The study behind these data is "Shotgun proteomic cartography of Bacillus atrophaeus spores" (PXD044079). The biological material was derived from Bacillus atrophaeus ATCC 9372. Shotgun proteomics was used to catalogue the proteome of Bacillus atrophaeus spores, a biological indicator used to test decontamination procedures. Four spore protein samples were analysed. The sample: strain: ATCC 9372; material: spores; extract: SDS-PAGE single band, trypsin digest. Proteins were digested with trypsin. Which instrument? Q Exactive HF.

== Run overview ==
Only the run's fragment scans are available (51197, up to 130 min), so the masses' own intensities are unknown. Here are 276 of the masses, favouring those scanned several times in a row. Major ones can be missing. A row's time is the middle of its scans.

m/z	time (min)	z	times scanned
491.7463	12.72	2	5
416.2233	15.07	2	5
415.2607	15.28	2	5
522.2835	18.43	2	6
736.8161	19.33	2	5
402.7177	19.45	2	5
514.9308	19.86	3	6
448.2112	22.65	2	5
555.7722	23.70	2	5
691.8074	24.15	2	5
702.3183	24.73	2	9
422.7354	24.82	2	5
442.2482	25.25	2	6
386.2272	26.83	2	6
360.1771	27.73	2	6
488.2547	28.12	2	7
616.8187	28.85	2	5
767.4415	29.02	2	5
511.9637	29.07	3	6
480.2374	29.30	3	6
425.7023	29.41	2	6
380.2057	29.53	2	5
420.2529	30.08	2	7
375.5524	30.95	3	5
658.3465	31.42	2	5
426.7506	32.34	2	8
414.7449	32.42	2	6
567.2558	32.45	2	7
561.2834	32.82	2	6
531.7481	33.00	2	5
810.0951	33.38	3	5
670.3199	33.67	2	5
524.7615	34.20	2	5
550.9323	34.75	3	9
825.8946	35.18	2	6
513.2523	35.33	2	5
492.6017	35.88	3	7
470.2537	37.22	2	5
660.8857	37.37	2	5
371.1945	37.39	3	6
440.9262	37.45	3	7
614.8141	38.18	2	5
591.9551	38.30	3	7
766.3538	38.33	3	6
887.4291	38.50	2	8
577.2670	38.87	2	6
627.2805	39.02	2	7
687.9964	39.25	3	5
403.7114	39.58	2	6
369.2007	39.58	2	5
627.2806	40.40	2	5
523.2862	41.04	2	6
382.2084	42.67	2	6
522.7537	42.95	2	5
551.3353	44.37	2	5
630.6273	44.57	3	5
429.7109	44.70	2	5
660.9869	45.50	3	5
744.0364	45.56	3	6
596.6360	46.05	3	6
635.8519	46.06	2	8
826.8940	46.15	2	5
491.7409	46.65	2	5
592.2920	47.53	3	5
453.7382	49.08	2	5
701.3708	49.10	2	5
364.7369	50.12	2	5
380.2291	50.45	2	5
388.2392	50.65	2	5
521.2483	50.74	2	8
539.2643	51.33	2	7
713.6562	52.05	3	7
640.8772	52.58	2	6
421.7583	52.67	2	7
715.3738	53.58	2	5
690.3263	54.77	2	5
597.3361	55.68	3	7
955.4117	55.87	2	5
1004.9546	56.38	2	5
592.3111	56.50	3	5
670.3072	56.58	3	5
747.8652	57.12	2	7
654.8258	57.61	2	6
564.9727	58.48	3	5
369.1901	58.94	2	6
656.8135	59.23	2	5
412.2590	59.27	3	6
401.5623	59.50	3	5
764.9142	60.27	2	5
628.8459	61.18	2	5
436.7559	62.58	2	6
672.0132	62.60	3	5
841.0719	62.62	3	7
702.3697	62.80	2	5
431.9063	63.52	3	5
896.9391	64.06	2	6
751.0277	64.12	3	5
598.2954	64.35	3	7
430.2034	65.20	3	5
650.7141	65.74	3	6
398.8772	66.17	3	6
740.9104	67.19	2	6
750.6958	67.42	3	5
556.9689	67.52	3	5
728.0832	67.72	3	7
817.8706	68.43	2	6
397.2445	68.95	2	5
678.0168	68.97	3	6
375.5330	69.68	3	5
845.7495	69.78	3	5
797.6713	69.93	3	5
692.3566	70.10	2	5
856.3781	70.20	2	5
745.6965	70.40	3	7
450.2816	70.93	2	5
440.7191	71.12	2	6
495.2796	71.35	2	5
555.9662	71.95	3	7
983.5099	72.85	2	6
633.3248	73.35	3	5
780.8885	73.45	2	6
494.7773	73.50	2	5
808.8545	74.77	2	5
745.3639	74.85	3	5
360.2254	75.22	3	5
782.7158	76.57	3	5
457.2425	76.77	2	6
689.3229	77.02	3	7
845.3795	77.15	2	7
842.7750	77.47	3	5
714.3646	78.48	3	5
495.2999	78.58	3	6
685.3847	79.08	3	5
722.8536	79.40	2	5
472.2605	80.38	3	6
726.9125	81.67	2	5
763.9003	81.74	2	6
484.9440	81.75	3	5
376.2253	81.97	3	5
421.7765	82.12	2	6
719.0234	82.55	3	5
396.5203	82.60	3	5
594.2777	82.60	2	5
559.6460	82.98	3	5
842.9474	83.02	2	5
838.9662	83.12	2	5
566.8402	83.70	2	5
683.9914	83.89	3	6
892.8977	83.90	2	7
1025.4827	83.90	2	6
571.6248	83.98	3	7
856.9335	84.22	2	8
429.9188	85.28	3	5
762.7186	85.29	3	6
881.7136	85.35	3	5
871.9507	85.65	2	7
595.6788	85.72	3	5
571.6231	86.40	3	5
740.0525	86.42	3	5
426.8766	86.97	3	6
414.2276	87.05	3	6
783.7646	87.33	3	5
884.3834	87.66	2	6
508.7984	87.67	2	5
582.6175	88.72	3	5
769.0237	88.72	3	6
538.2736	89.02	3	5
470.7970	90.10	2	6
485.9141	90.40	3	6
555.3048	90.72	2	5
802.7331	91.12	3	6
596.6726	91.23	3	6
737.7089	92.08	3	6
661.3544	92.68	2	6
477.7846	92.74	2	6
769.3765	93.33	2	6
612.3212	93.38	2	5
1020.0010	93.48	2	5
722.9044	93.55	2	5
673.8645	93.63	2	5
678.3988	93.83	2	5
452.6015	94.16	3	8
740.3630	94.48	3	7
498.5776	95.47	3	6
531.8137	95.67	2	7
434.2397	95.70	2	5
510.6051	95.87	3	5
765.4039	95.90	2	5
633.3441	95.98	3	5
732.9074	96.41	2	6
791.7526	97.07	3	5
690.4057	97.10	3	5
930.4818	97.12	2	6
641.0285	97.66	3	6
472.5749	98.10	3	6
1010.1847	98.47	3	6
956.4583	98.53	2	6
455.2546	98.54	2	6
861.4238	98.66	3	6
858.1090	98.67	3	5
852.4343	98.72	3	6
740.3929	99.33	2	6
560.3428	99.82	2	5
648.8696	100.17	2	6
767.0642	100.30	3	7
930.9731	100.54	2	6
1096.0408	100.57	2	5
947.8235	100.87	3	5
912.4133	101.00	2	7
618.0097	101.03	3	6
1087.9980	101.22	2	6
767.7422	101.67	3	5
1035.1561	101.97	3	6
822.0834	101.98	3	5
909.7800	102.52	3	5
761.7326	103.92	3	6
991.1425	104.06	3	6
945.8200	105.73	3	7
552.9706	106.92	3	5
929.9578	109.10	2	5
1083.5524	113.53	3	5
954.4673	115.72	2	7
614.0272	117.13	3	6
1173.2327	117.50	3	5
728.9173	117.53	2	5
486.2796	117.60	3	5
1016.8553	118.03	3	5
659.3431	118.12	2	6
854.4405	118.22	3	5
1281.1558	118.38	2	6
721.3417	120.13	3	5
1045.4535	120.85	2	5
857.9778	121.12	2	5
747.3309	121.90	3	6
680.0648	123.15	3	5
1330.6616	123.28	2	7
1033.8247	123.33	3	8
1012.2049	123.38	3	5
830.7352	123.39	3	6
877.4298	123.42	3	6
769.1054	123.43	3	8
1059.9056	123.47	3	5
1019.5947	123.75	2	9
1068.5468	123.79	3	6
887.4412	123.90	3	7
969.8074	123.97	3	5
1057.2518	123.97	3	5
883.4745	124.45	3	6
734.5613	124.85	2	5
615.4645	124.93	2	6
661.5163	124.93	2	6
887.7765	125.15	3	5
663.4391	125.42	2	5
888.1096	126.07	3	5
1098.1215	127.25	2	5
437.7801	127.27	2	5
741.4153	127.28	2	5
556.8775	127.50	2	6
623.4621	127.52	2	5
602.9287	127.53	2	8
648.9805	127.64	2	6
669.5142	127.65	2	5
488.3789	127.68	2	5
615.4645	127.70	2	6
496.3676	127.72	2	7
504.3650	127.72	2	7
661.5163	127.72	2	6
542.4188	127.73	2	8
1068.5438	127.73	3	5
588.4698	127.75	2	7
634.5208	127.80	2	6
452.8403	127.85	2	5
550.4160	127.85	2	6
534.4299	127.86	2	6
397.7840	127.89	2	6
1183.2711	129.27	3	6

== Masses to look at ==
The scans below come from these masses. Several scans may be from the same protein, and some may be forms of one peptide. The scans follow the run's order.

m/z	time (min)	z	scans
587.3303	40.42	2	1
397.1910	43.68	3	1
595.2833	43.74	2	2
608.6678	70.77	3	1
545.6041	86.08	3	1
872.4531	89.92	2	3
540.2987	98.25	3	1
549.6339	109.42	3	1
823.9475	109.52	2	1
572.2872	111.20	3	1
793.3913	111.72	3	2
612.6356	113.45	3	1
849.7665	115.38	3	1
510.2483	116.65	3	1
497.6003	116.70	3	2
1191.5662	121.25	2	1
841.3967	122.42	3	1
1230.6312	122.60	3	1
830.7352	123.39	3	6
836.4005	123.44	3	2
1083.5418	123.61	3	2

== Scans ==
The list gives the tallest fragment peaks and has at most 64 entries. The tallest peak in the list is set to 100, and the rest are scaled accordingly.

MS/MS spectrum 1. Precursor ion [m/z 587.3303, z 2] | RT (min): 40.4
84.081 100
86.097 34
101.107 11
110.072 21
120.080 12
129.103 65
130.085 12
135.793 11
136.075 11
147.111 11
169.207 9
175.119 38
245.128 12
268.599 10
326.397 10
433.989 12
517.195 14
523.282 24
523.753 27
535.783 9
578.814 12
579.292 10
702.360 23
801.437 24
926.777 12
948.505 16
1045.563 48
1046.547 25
Peaks accounted for:
84.081 imm(K-NH3)
86.097 imm(L/I)
101.107 a1
110.072 imm(H)
120.080 imm(F)
136.075 imm(Y)
175.119 y1
245.128 PF internal
523.282 y8++
578.814 parent-NH3++
801.437 y6
948.505 y7
1045.563 y8
Top hit: KPFVNYLHR
Confidence in the match: confident
Competing matches: none in contention
Source protein: Oligoendopeptidase F (BATR1942_14395, A0ABN3ZHZ2)

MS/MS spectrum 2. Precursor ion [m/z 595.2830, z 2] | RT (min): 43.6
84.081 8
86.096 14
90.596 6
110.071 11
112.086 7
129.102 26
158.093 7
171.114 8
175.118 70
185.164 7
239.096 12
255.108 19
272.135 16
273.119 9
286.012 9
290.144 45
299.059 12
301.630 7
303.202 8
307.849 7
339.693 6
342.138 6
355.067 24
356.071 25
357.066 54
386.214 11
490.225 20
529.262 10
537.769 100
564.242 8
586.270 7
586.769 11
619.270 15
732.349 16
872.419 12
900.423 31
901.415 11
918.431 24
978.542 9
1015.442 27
Peaks accounted for:
86.096 imm(L/I)
112.086 imm(R-NH3)
158.093 y1-NH3
175.118 y1
255.108 b2-NH3
272.135 b2
273.119 y2-NH3
290.144 y2
490.225 y4
529.262 y8-NH3++
537.769 y8++
586.270 parent-H2O++
586.769 parent-NH3++
619.270 y5
732.349 y6
872.419 a7
900.423 b7
918.431 y7
1015.442 b8
Top hit: DRWIEAEDR
Confidence in the match: confident
Competing matches: none in contention
Source protein: Oligoendopeptidase F (BATR1942_14395, A0ABN3ZHZ2)

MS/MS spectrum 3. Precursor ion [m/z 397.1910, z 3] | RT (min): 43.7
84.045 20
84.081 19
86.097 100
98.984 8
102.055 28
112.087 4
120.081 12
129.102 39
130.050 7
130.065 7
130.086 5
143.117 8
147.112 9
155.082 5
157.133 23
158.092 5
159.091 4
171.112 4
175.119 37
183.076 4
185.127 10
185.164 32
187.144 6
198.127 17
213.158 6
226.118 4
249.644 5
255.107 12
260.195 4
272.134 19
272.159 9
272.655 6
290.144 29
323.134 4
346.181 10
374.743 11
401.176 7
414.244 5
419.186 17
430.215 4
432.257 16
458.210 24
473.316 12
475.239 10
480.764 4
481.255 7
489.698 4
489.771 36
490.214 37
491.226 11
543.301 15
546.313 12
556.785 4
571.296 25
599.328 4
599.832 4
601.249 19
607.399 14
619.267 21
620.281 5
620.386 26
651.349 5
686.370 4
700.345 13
Same neutral mass as scan 2, at another charge and at about the same time. The peaks in common include scan 2's b2, y1, y2 and y5.
Peaks accounted for:
84.045 imm(E-H2O)
86.097 imm(L/I)
102.055 imm(E)
112.087 imm(R-NH3)
158.092 y1-NH3
159.091 imm(W)
175.119 y1
255.107 b2-NH3
272.134 b2
290.144 y2
401.176 y3-H2O
419.186 y3
430.215 a3
458.210 b3
543.301 a4
571.296 b4
601.249 y5-H2O
619.267 y5
700.345 b5
Top hit: DRWIEAEDR
Confidence in the match: confident
Competing matches: none in contention
Source protein: Oligoendopeptidase F (BATR1942_14395, A0ABN3ZHZ2)

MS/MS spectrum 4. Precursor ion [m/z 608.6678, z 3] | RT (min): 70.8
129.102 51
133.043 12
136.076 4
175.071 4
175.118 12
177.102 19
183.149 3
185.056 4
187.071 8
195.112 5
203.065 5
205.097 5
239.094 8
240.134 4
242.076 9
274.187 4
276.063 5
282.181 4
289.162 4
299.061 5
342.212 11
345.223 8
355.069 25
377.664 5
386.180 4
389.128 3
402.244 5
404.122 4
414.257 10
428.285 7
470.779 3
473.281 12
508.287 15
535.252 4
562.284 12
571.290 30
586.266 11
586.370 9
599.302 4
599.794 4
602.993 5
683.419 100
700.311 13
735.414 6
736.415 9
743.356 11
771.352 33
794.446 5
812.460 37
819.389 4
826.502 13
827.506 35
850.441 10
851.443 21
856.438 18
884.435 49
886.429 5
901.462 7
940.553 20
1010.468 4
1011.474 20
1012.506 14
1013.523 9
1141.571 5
Peaks accounted for:
175.118 y1
282.181 PLA internal
289.162 y2
342.212 y6++
377.664 b7-NH3++
386.180 b7++
402.244 y3
470.779 y8++
473.281 y4
562.284 b10-H2O++
571.290 b10++
586.266 b5
586.370 y5
602.993 parent-NH3+++
683.419 y6
700.311 b6
743.356 a7
771.352 b7
794.446 y7-H2O
812.460 y7
856.438 a8
884.435 b8
940.553 y8
1141.571 b10
Top hit: ARGWDNALKEPLAINR
Confidence in the match: confident
Competing matches: none in contention
Source protein: Oligoendopeptidase F (BATR1942_14395, A0ABN3ZHZ2)
Probable co-eluting peptide: GFC[Carbamidomethyl]DQVYAVR [z=2] - b2 205.097, y2 274.187, y3 345.223, y4 508.287, y6 735.414, y7 850.441, y8 1010.468

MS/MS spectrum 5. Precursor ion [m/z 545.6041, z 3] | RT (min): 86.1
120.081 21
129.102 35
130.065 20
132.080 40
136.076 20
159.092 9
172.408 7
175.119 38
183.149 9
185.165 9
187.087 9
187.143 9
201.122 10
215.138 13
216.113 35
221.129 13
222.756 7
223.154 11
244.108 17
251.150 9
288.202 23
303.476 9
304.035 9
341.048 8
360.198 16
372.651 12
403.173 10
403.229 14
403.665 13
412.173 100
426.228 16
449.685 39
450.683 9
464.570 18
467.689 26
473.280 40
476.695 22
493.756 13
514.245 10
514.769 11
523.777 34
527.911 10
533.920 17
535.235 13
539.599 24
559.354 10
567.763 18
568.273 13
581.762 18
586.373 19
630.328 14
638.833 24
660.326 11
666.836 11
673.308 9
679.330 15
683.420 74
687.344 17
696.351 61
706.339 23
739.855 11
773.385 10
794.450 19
Peaks accounted for:
159.092 imm(W)
175.119 y1
216.113 a2
244.108 b2
403.173 b7-H2O++
403.665 b7-NH3++
412.173 b7++
464.570 y12+++
467.689 b8-H2O++
473.280 y4
476.695 b8++
539.599 parent-H2O+++
581.762 b10++
586.373 y5
683.420 y6
687.344 y12-H2O++
696.351 y12++
794.450 y7-H2O
Top hit: GWDNALKEPLAINR + a calcium ion in place of two protons (+37.947 Da) (site open)
Confidence in the match: tentative
Competing matches: none in contention
Source protein: Oligoendopeptidase F (BATR1942_14395, A0ABN3ZHZ2), if the peptide is right

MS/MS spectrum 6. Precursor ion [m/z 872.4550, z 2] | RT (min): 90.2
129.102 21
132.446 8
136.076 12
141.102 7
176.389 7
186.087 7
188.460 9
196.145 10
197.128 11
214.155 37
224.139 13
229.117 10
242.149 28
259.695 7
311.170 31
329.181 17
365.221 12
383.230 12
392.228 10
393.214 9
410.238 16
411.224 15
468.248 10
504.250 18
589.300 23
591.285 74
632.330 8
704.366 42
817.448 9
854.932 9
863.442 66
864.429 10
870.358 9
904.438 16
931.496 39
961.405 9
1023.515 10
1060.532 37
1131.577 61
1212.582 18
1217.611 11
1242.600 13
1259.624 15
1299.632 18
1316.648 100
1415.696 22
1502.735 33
Peaks accounted for:
186.087 GQ internal
214.155 a2
224.139 b2-H2O
242.149 b2
311.170 b3-H2O
329.181 b3
410.238 b4-H2O
411.224 b4-NH3
468.248 b5-NH3
504.250 y4
591.285 y5
704.366 y6
817.448 y7
863.442 parent-H2O++
931.496 y8
1023.515 b10-NH3
1060.532 y9
1131.577 y10
1242.600 y11-NH3
1259.624 y11
1299.632 y12-NH3
1316.648 y12
1415.696 y13
1502.735 y14
Top hit: QLSVGQAENLLSSQNR
Confidence in the match: confident
Competing matches: none in contention
Source protein: Oligoendopeptidase F (BATR1942_14395, A0ABN3ZHZ2)

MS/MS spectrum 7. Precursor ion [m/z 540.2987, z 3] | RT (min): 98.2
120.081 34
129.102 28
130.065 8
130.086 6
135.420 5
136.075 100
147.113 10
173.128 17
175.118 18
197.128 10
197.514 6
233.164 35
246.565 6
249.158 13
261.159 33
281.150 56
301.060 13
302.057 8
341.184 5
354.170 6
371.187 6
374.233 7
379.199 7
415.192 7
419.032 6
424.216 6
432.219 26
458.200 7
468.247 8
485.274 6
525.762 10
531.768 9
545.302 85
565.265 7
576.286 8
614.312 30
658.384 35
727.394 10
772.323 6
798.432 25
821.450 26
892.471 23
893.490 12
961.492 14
Peaks accounted for:
136.075 imm(Y)
175.118 y1
415.192 y3-NH3
432.219 y3
468.247 b4-NH3
485.274 b4
545.302 y4
614.312 b5
658.384 y5
727.394 b6
798.432 b7
821.450 y6
961.492 b8
Top hit: KDLQEIAYILQER
Confidence in the match: confident
Competing matches: none in contention
Source protein: Oligoendopeptidase F (BATR1942_14395, A0ABN3ZHZ2)

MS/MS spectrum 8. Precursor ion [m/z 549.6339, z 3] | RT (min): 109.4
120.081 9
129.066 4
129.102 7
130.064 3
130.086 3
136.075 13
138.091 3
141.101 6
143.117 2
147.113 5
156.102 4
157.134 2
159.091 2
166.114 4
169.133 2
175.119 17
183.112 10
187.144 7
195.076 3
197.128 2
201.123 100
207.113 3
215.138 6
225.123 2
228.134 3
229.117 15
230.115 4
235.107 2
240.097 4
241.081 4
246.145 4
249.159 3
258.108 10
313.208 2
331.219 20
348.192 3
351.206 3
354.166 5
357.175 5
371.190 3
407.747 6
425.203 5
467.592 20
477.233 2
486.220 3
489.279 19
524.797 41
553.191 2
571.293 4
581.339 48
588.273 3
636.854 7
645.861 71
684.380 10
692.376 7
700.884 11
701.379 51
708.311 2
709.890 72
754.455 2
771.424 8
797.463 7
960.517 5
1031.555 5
Peaks accounted for:
136.075 imm(Y)
166.114 y2++
175.119 y1
201.123 a2
207.113 AY-CO internal
229.117 b2
230.115 QE-CO internal
235.107 AY internal
240.097 QE-H2O internal
258.108 QE internal
313.208 y2-H2O
331.219 y2
348.192 IAY internal
351.206 y5++
357.175 b3
371.190 LQE internal
407.747 y6++
477.233 EIAY internal
486.220 b4
489.279 y7++
524.797 y8++
571.293 y4-NH3
581.339 y9++
636.854 y10-H2O++
645.861 y10++
684.380 y5-NH3
700.884 y11-H2O++
701.379 y11-NH3++
709.890 y11++
797.463 y6-NH3
960.517 y7-NH3
1031.555 y8-NH3
Top hit: DLQEIAYILQERR
Confidence in the match: confident
Competing matches: none in contention
Source protein: Oligoendopeptidase F (BATR1942_14395, A0ABN3ZHZ2)

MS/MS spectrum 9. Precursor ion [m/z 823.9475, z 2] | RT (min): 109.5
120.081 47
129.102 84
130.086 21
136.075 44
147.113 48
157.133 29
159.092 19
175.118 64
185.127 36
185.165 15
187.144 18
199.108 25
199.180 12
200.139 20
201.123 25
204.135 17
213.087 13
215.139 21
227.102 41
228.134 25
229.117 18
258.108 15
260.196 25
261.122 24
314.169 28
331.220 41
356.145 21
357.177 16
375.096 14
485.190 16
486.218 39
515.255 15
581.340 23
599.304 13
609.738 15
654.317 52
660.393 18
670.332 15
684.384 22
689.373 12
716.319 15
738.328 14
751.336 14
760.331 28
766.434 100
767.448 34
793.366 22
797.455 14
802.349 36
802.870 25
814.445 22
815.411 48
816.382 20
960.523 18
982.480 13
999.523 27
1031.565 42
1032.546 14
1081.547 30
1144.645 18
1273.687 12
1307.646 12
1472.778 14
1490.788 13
The same neutral mass as scan 8, in a different charge state and at about the same time. The peaks in common include scan 8's b2, b3, b4, y1, y2 and y9++.
Peaks accounted for:
136.075 imm(Y)
175.118 y1
201.123 a2
229.117 b2
314.169 EIA internal
331.220 y2
357.177 b3
486.218 b4
581.340 y9++
599.304 b5
670.332 b6
684.384 y5-NH3
766.434 y12++
797.455 y6-NH3
816.382 b7-NH3
960.523 y7-NH3
1031.565 y8-NH3
1144.645 y9-NH3
1273.687 y10-NH3
1472.778 b12
Top hit: DLQEIAYILQERR
Confidence in the match: confident
Competing matches: none in contention
Source protein: Oligoendopeptidase F (BATR1942_14395, A0ABN3ZHZ2)

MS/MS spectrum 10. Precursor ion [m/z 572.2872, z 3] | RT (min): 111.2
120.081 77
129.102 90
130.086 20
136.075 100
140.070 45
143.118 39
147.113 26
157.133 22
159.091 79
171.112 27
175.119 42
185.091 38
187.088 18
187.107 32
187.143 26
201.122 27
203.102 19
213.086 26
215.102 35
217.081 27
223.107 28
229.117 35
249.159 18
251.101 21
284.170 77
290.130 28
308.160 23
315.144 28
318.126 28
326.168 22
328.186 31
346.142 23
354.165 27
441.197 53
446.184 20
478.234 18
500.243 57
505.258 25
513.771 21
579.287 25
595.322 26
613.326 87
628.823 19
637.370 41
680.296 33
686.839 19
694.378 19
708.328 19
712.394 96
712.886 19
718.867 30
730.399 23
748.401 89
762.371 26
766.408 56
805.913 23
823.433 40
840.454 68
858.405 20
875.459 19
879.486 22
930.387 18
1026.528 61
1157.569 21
Peaks accounted for:
129.102 y1-H2O
130.086 y1-NH3
147.113 y1
159.091 imm(W)
203.102 a2
213.086 b2-H2O
284.170 y2
326.168 b3-H2O
328.186 LDV internal
346.142 DVM internal
441.197 b4-H2O
446.184 MWQ internal
500.243 y4
505.258 y8-NH3++
513.771 y8++
579.287 y9++
613.326 y5
628.823 y10++
694.378 y6-H2O
712.394 y6
823.433 y7-NH3
840.454 y7
1026.528 y8
1157.569 y9
Top hit: ETLDVMWQVITDHK
Confidence in the match: confident
Competing matches: none in contention
Source protein: Oligoendopeptidase F (BATR1942_14395, A0ABN3ZHZ2)

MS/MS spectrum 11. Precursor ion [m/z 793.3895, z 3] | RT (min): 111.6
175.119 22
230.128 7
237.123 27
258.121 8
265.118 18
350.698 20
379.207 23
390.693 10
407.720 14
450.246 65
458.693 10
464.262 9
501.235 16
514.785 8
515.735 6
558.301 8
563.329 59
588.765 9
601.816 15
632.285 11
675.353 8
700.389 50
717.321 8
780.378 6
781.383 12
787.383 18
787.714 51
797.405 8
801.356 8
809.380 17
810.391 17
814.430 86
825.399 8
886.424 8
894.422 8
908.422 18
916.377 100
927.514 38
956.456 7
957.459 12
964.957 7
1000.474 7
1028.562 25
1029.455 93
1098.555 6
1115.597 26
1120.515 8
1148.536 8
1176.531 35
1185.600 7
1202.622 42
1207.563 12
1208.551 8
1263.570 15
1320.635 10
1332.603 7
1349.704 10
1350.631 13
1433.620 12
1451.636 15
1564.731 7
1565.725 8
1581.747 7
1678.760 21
Peaks accounted for:
175.119 y1
230.128 a2
258.121 b2
350.698 y6++
379.207 y3
407.720 y7++
450.246 y4
458.693 b7++
464.262 y8++
514.785 y9++
558.301 y10++
563.329 y5
588.765 b9++
601.816 y11++
632.285 b10++
675.353 y12++
700.389 y6
717.321 b12-H2O++
787.383 parent-H2O+++
787.714 parent-NH3+++
797.405 y7-NH3
801.356 b6
814.430 y7
908.422 b15++
916.377 b7
927.514 y8
956.456 b16-NH3++
964.957 b16++
1000.474 b17++
1028.562 y9
1029.455 b8
1098.555 y10-NH3
1115.597 y10
1148.536 a9
1176.531 b9
1185.600 y11-NH3
1202.622 y11
1263.570 b10
1332.603 b11-H2O
1349.704 y12
1433.620 b12-H2O
1451.636 b12
1564.731 b13
1565.725 b13 13C
1678.760 b14
Top hit: AWEREEDIFSSTLNHLAGFR
Confidence in the match: confident
Competing matches: none in contention
Source protein: Oligoendopeptidase F (BATR1942_14395, A0ABN3ZHZ2)

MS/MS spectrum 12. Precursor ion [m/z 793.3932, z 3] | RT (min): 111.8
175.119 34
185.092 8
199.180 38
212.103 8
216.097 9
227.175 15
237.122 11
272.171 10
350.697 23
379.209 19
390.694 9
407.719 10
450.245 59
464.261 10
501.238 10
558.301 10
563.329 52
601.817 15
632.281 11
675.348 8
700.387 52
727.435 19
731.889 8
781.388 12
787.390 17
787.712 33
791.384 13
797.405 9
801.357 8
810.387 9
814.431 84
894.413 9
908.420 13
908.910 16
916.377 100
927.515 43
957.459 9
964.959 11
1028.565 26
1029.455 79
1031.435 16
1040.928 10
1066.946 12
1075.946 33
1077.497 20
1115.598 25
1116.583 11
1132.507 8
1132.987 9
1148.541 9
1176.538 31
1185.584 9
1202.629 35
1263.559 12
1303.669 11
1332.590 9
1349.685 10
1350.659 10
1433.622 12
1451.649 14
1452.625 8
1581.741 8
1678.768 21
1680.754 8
Same precursor as scan 11 and at about the same time. The peaks in common include that scan's y8++, y9, y10, y10++, y11, y11++, y12 and y12++.
Peaks accounted for:
175.119 y1
350.697 y6++
379.209 y3
407.719 y7++
450.245 y4
464.261 y8++
558.301 y10++
563.329 y5
601.817 y11++
632.281 b10++
675.348 y12++
700.387 y6
731.889 y13++
787.390 parent-H2O+++
787.712 parent-NH3+++
797.405 y7-NH3
801.357 b6
814.431 y7
908.420 b15++
916.377 b7
927.515 y8
964.959 b16++
1028.565 y9
1029.455 b8
1115.598 y10
1148.541 a9
1176.538 b9
1185.584 y11-NH3
1202.629 y11
1263.559 b10
1332.590 b11-H2O
1349.685 y12
1433.622 b12-H2O
1451.649 b12
1678.768 b14
Top hit: AWEREEDIFSSTLNHLAGFR
Confidence in the match: confident
Competing matches: none in contention
Source protein: Oligoendopeptidase F (BATR1942_14395, A0ABN3ZHZ2)

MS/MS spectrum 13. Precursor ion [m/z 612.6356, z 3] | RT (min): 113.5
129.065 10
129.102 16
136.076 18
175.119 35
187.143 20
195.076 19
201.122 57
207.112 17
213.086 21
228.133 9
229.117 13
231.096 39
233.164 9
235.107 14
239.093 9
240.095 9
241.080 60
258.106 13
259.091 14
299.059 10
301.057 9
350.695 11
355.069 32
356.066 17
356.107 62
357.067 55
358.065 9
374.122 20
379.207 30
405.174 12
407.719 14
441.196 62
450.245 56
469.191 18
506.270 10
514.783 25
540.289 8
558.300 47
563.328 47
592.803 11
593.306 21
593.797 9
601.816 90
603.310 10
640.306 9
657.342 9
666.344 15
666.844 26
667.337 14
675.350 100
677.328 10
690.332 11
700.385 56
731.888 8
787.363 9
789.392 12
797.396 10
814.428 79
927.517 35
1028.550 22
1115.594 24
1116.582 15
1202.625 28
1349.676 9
Compared with scan 11, this peptide measures about 542.26 Da lighter. Recurring here: scan 11's y9, y9++, y10, y10++, y11, y11++, y12 and y12++. Moved by the same mass: that scan's b6 to 259.091 (b2 here), b7 to 374.122 (b3 here).
Peaks accounted for:
129.065 AG internal
175.119 y1
201.122 DI-CO internal
207.112 FS-CO internal
228.133 LN internal
229.117 DI internal
231.096 a2
235.107 FS internal
241.080 b2-H2O
259.091 b2
350.695 y6++
356.107 b3-H2O
374.122 b3
379.207 y3
407.719 y7++
450.245 y4
469.191 b4-H2O
506.270 y9-NH3++
514.783 y9++
558.300 y10++
563.328 y5
592.803 y11-H2O++
593.306 y11-NH3++
601.816 y11++
666.344 y12-H2O++
666.844 y12-NH3++
675.350 y12++
700.385 y6
731.888 y13++
789.392 y14++
797.396 y7-NH3
814.428 y7
927.517 y8
1028.550 y9
1115.594 y10
1202.625 y11
1349.676 y12
Top hit: EEDIFSSTLNHLAGFR
Confidence in the match: confident
Competing matches: none in contention
Source protein: Oligoendopeptidase F (BATR1942_14395, A0ABN3ZHZ2)

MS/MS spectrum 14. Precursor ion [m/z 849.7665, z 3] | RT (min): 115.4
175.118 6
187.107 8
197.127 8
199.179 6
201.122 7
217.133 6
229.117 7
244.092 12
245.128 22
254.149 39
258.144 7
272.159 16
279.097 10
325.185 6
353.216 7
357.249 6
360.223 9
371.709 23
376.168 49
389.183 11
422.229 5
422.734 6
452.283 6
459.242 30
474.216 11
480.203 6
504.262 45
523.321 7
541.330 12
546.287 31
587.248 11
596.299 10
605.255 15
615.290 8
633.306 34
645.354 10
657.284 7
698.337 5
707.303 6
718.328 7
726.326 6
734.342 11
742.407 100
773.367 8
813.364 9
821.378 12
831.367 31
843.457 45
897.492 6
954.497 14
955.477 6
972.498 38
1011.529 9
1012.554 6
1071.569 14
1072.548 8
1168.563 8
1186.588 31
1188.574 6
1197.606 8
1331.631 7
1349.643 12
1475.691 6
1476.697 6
Peaks accounted for:
197.127 PV internal
201.122 SL internal
229.117 VE internal
244.092 DQ internal
254.149 b3-H2O
272.159 b3
279.097 YD internal
360.223 y3
371.709 y7++
422.229 y8++
422.734 y8++ 13C
523.321 b6-H2O
541.330 b6
546.287 y5
596.299 PVGENV internal
645.354 y6
742.407 y7
843.457 y8
897.492 b9
954.497 y9-H2O
955.477 y9-NH3
972.498 y9
1011.529 b10
1071.569 y10
1168.563 y11-H2O
1186.588 y11
1197.606 b11
1331.631 y12-H2O
1349.643 y12
1475.691 b13
1476.697 b13 13C
Top hit: ASLLGVDQLNWYDVETPVGENVK as its M+1 isotope
Confidence in the match: confident
Competing matches: none in contention
Source protein: Oligoendopeptidase F (BATR1942_14395, A0ABN3ZHZ2)

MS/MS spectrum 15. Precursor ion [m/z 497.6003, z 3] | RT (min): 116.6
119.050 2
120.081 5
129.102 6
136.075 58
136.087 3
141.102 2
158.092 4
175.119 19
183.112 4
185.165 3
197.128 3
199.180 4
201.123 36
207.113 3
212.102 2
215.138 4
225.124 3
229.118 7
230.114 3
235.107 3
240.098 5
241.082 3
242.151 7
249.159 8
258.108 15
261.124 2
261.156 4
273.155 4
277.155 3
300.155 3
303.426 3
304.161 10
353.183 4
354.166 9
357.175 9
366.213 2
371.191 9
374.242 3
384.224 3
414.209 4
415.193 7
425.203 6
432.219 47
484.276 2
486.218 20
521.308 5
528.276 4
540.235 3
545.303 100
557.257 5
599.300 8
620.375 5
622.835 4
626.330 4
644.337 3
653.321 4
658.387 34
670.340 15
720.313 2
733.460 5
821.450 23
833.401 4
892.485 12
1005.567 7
Relative to scan 7, this peptide measures about 128.10 Da lighter. Recurring here: that scan's y1, y3, y4, y5 and y6. Shifted by that mass: that scan's b4 to 357.175 (b3 here), b5 to 486.218 (b4 here), b6 to 599.300 (b5 here), b7 to 670.340 (b6 here), b8 to 833.401 (b7 here).
Peaks accounted for:
136.075 imm(Y)
158.092 y1-NH3
175.119 y1
201.123 a2
207.113 AY-CO internal
229.118 b2
230.114 QE-CO internal
235.107 AY internal
240.098 QE-H2O internal
242.151 LQ internal
249.159 YI-CO internal
258.108 QE internal
273.155 y4++
277.155 YI internal
304.161 y2
353.183 LQE-H2O internal
357.175 b3
371.191 LQE internal
414.209 y3-H2O
415.193 y3-NH3
432.219 y3
484.276 LQEI internal
486.218 b4
528.276 y4-NH3
545.303 y4
599.300 b5
622.835 y10-H2O++
658.387 y5
670.340 b6
821.450 y6
833.401 b7
892.485 y7
1005.567 y8
Top hit: DLQEIAYILQER
Confidence in the match: confident
Competing matches: none in contention
Source protein: Oligoendopeptidase F (BATR1942_14395, A0ABN3ZHZ2)

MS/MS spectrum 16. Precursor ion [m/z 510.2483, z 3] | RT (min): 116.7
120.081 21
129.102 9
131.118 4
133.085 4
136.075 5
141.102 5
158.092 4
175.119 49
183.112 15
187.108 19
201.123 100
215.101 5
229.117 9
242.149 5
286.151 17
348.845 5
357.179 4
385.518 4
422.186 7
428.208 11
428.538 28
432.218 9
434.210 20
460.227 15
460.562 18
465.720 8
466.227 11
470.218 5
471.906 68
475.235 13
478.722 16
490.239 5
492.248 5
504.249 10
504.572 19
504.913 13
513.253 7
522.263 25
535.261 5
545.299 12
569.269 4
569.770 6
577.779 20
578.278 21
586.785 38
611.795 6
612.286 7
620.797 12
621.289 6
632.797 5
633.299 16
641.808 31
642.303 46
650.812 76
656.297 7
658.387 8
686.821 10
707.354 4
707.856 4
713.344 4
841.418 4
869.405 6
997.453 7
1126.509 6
Peaks accounted for: nothing assigned
Top hit: none found

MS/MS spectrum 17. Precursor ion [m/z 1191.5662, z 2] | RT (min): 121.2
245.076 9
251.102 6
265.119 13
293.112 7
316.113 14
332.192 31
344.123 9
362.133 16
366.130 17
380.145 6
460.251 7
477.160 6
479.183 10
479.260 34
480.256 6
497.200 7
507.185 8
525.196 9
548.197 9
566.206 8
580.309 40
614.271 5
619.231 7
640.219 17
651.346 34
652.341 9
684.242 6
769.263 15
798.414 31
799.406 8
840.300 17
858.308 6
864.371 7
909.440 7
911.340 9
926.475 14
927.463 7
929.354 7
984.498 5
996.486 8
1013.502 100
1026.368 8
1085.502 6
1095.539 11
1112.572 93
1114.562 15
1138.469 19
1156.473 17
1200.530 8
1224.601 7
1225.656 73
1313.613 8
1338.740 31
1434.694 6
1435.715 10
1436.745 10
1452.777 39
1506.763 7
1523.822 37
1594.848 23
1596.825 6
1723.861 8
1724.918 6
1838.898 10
Peaks accounted for:
245.076 DE internal
251.102 YS internal
265.119 a2
293.112 b2
316.113 DEA internal
332.192 y3
362.133 b3-H2O
366.130 SYD internal
380.145 b3
479.260 y4
525.196 b4-H2O
580.309 y5
640.219 b5-H2O
651.346 y6
769.263 b6-H2O
798.414 y7
840.300 b7-H2O
858.308 b7
909.440 y8-NH3
911.340 b8-H2O
926.475 y8
929.354 b8
996.486 y9-NH3
1013.502 y9
1026.368 b9-NH3
1095.539 y10-NH3
1112.572 y10
1138.469 b10-H2O
1156.473 b10
1225.656 y11
1338.740 y12
1452.777 y13
1523.822 y14
1594.848 y15
Top hit: EYSYDEAANLIVSQFATFGQK as its M+1 isotope
Confidence in the match: confident
Competing matches: none in contention
Source protein: Oligoendopeptidase F (BATR1942_14395, A0ABN3ZHZ2)

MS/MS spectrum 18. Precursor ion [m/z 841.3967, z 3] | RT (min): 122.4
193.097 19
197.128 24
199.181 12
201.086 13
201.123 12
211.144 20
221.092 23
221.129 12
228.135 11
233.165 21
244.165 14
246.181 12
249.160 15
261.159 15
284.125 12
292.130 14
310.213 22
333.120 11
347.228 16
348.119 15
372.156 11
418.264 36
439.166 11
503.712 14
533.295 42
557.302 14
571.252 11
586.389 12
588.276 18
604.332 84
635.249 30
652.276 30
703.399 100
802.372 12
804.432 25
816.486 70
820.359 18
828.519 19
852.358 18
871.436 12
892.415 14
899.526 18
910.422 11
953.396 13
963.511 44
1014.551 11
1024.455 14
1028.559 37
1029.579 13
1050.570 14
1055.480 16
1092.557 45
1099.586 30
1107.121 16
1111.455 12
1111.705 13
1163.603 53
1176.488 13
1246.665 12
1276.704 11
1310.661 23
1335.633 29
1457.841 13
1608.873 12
Peaks accounted for:
193.097 a2
201.086 AE internal
201.123 y4-NH3++
221.092 b2
246.181 y2
292.130 b3
333.120 AM[Oxidation]N internal
347.228 y3
348.119 AEM[Oxidation] internal
418.264 y4
439.166 b4
533.295 y5
588.276 b6-CH4SO
604.332 y6
635.249 b6-NH3
652.276 b6
703.399 y7
816.486 y8
852.358 b8
953.396 b9
963.511 y9
1024.455 b10
1028.559 y10-CH4SO
1092.557 y10
1111.455 b11
1163.603 y11
1246.665 y12-CH4SO
1310.661 y12
Top hit: GYAM[Oxidation]NVAETASTFAEM[Oxidation]IVADATVK
Confidence in the match: confident
Competing matches: none in contention
Source protein: Oligoendopeptidase F (BATR1942_14395, A0ABN3ZHZ2)
Probable co-eluting peptide: LPVIASLEQLDETALVEILTKPK [z=3] - b2 211.144, y2 244.165, b3 310.213, y5 586.389, y7 828.519, y10 1111.705

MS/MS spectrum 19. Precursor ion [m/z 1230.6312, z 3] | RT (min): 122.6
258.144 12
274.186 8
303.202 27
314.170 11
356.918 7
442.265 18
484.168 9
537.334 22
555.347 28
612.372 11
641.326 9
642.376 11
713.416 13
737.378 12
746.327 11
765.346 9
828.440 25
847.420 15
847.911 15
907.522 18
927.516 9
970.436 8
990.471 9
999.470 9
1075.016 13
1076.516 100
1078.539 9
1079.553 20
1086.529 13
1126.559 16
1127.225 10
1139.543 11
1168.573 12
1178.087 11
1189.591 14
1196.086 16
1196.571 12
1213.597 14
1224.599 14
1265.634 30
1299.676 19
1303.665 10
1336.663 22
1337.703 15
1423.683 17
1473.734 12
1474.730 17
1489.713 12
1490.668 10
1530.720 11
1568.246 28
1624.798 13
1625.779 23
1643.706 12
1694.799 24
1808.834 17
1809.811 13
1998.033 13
Peaks accounted for:
258.144 EK internal
303.202 y3
314.170 b3
442.265 b4
537.334 b5-H2O
555.347 b5
641.326 b12-H2O++
642.376 b6
713.416 b7
737.378 y13++
828.440 b8
847.420 y15++
907.522 y8
1075.016 y20++
1079.553 y10
1139.543 y21++
1168.573 b11-H2O
1196.086 y22++
1224.599 parent-H2O+++
1265.634 y11
1299.676 b12
1336.663 y12
1473.734 y13
1474.730 y13 13C
1568.246 y29++
1624.798 y30++
1808.834 y16
Top hit: IAEKLSADQETLIEGLAVDGYHAWGDLYNTIVGK
Confidence in the match: fairly confident
Competing matches: none in contention
Source protein: Oligoendopeptidase F (BATR1942_14395, A0ABN3ZHZ2)

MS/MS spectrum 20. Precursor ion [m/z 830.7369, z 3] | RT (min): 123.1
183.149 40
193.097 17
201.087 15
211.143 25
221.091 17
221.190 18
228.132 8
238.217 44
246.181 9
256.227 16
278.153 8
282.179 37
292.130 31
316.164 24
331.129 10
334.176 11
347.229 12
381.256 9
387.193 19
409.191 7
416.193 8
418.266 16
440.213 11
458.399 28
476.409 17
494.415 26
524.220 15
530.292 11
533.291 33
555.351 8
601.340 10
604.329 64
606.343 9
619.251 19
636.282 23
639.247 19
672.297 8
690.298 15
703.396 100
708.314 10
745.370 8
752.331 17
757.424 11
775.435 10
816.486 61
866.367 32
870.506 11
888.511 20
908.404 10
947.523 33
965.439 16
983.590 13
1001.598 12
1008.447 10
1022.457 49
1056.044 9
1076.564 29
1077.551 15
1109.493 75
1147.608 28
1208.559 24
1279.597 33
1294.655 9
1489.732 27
Compared with scan 18, this peptide measures about 31.98 Da lighter. Shared peaks include that scan's b3, y2, y3, y4, y5, y6, y7 and y8.
Peaks accounted for:
193.097 a2
221.091 b2
246.181 y2
292.130 b3
347.229 y3
416.193 AMNV internal
418.266 y4
533.291 y5
604.329 y6
619.251 b6-NH3
636.282 b6
690.298 b7-NH3
703.396 y7
816.486 y8
947.523 y9
1008.447 b10
1076.564 y10
1147.608 y11
1208.559 y23-NH3++
1294.655 y12
Top hit: GYAMNVAETASTFAEMIVADATVK
Confidence in the match: confident
Competing matches: none in contention
Source protein: Oligoendopeptidase F (BATR1942_14395, A0ABN3ZHZ2)
Probable co-eluting peptide: FSVLTAVGLLPIAVSGVNIDDMMK [z=3] - y2 278.153, b3 334.176, y3 409.191, y4 524.220, y5 639.247, y6 752.331, b8 775.435, y8 965.439, b10 1001.598, y9 1022.457, y10 1109.493, y12 1279.597, y14 1489.732

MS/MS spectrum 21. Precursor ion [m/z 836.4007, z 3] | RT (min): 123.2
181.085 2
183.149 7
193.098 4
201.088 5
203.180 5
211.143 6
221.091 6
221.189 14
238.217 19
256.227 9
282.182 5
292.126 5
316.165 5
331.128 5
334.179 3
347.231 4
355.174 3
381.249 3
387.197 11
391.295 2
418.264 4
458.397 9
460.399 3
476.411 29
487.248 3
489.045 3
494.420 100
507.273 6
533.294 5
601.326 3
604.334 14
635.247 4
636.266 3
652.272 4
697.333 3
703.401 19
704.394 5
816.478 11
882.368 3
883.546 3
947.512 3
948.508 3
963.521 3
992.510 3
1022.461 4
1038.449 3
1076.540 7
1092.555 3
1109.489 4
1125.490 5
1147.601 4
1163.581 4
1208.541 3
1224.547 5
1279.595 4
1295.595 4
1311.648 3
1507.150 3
Peaks accounted for:
193.098 a2
221.091 b2
292.126 b3
347.231 y3
418.264 y4
533.294 y5
604.334 y6
635.247 b6-NH3
652.272 b6
703.401 y7
816.478 y8
947.512 y9
948.508 y9 13C
1147.601 y11
1295.595 b13-CH4SO
Top hit: GYAM[Oxidation]NVAETASTFAEMIVADATVK as its M+1 isotope
Confidence in the match: fairly confident
Competing matches: none in contention
Source protein: Oligoendopeptidase F (BATR1942_14395, A0ABN3ZHZ2)

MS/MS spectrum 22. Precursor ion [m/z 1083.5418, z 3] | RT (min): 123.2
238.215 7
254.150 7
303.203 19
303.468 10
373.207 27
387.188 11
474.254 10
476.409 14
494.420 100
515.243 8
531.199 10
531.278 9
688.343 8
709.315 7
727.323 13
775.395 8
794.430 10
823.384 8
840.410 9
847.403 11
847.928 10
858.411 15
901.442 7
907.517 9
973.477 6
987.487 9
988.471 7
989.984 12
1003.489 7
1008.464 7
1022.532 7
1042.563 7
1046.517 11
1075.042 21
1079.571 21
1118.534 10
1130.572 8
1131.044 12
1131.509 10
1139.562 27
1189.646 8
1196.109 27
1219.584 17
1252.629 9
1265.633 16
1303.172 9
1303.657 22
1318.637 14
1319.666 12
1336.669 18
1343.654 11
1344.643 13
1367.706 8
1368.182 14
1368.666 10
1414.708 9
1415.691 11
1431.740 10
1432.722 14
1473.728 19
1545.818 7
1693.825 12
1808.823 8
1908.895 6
Compared with scan 19, this peptide measures about 441.27 Da lighter. Shared peaks include that scan's y3, y8, y10, y11, y12, y13, y21++ and y22++. Shifted by that mass: scan 19's b12 to 858.411 (b8 here).
Peaks accounted for:
254.150 b3-H2O
303.203 y3
387.188 b4
515.243 b5
531.278 y10-H2O++
727.323 b7-H2O
794.430 y7
840.410 b8-H2O
858.411 b8
907.517 y8
989.984 y18++
1022.532 y9
1046.517 y19++
1075.042 y20++
1079.571 y10
1130.572 y21-H2O++
1131.044 y21-NH3++
1139.562 y21++
1196.109 y22++
1219.584 b23-NH3++
1252.629 y23++
1265.633 y11
1303.172 y24++
1319.666 y12-NH3
1336.669 y12
1367.706 y25++
1431.740 y26++
1473.728 y13
1693.825 y15
Top hit: LSADQETLIEGLAVDGYHAWGDLYNTIVGK
Confidence in the match: confident
Competing matches: none in contention
Source protein: Oligoendopeptidase F (BATR1942_14395, A0ABN3ZHZ2)

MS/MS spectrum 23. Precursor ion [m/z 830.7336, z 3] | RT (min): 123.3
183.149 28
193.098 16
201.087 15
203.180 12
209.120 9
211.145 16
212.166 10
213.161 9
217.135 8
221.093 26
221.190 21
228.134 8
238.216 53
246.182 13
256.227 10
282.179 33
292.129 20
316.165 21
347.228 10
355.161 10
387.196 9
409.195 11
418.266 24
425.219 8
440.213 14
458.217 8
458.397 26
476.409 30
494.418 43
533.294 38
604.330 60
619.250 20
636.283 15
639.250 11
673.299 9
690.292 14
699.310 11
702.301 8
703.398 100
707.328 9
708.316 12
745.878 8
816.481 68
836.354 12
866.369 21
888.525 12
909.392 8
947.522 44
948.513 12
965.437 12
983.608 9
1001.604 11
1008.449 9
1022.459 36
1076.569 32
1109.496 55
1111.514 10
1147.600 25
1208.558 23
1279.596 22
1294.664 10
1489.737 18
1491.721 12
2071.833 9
Same precursor as scan 20 and at about the same time. The peaks in common include scan 20's y5, y6, y7, y8, y9, y10, y11 and y12.
Peaks accounted for:
193.098 a2
201.087 AE internal
213.161 IV internal
221.093 b2
246.182 y2
292.129 b3
347.228 y3
418.266 y4
533.294 y5
604.330 y6
619.250 b6-NH3
636.283 b6
690.292 b7-NH3
703.398 y7
707.328 b7
816.481 y8
836.354 b8
947.522 y9
1008.449 b10
1076.569 y10
1147.600 y11
1208.558 y23-NH3++
1294.664 y12
Top hit: GYAMNVAETASTFAEMIVADATVK
Confidence in the match: confident
Competing matches: none in contention
Source protein: Oligoendopeptidase F (BATR1942_14395, A0ABN3ZHZ2)
Probable co-eluting peptide: FSVLTAVGLLPIAVSGVNIDDMMK [z=3] - y3 409.195, y5 639.250, y7 866.369, b9 888.525, y8 965.437, b10 1001.604, y9 1022.459, y10 1109.496, y12 1279.596, y14 1489.737

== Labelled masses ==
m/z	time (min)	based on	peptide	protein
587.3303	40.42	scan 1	KPFVNYLHR	Oligoendopeptidase F (A0ABN3ZHZ2)
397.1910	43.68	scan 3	DRWIEAEDR	Oligoendopeptidase F (A0ABN3ZHZ2)
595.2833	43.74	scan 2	DRWIEAEDR	Oligoendopeptidase F (A0ABN3ZHZ2)
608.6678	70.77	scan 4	ARGWDNALKEPLAINR	Oligoendopeptidase F (A0ABN3ZHZ2)
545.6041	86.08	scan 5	GWDNALKEPLAINR, carrying a calcium ion in place of two protons (+37.947 Da) at an undetermined site (only a guess)	Oligoendopeptidase F (A0ABN3ZHZ2), if the peptide is right
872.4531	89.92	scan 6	QLSVGQAENLLSSQNR	Oligoendopeptidase F (A0ABN3ZHZ2)
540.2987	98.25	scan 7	KDLQEIAYILQER	Oligoendopeptidase F (A0ABN3ZHZ2)
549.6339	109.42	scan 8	DLQEIAYILQERR	Oligoendopeptidase F (A0ABN3ZHZ2)
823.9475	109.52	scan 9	DLQEIAYILQERR	Oligoendopeptidase F (A0ABN3ZHZ2)
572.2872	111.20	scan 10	ETLDVMWQVITDHK	Oligoendopeptidase F (A0ABN3ZHZ2)
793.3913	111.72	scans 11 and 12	AWEREEDIFSSTLNHLAGFR	Oligoendopeptidase F (A0ABN3ZHZ2)
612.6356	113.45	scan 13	EEDIFSSTLNHLAGFR	Oligoendopeptidase F (A0ABN3ZHZ2)
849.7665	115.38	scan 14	ASLLGVDQLNWYDVETPVGENVK as its M+1 isotope	Oligoendopeptidase F (A0ABN3ZHZ2)
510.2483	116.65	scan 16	unlabelled	-
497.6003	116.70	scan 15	DLQEIAYILQER	Oligoendopeptidase F (A0ABN3ZHZ2)
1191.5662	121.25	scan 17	EYSYDEAANLIVSQFATFGQK as its M+1 isotope	Oligoendopeptidase F (A0ABN3ZHZ2)
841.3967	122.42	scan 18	GYAM[Oxidation]NVAETASTFAEM[Oxidation]IVADATVK	Oligoendopeptidase F (A0ABN3ZHZ2)
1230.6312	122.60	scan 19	IAEKLSADQETLIEGLAVDGYHAWGDLYNTIVGK	Oligoendopeptidase F (A0ABN3ZHZ2)
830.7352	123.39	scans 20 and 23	GYAMNVAETASTFAEMIVADATVK	Oligoendopeptidase F (A0ABN3ZHZ2)
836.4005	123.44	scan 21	GYAM[Oxidation]NVAETASTFAEMIVADATVK as its M+1 isotope	Oligoendopeptidase F (A0ABN3ZHZ2)
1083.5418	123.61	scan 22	LSADQETLIEGLAVDGYHAWGDLYNTIVGK	Oligoendopeptidase F (A0ABN3ZHZ2)

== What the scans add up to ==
- Scans 1, 2, 3, 4, 6, 7, 8, 9, 10, 11, 12, 13, 14, 15, 17, 18, 19, 20, 21, 22 and 23: 15 peptides of Oligoendopeptidase F (BATR1942_14395, A0ABN3ZHZ2). These scans cover residues 132-145, 148-181, 190-205, 218-237, 243-258, 262-284, 286-329, 340-348 and 404-427 of its 594 residues. Scan 5 may belong here too.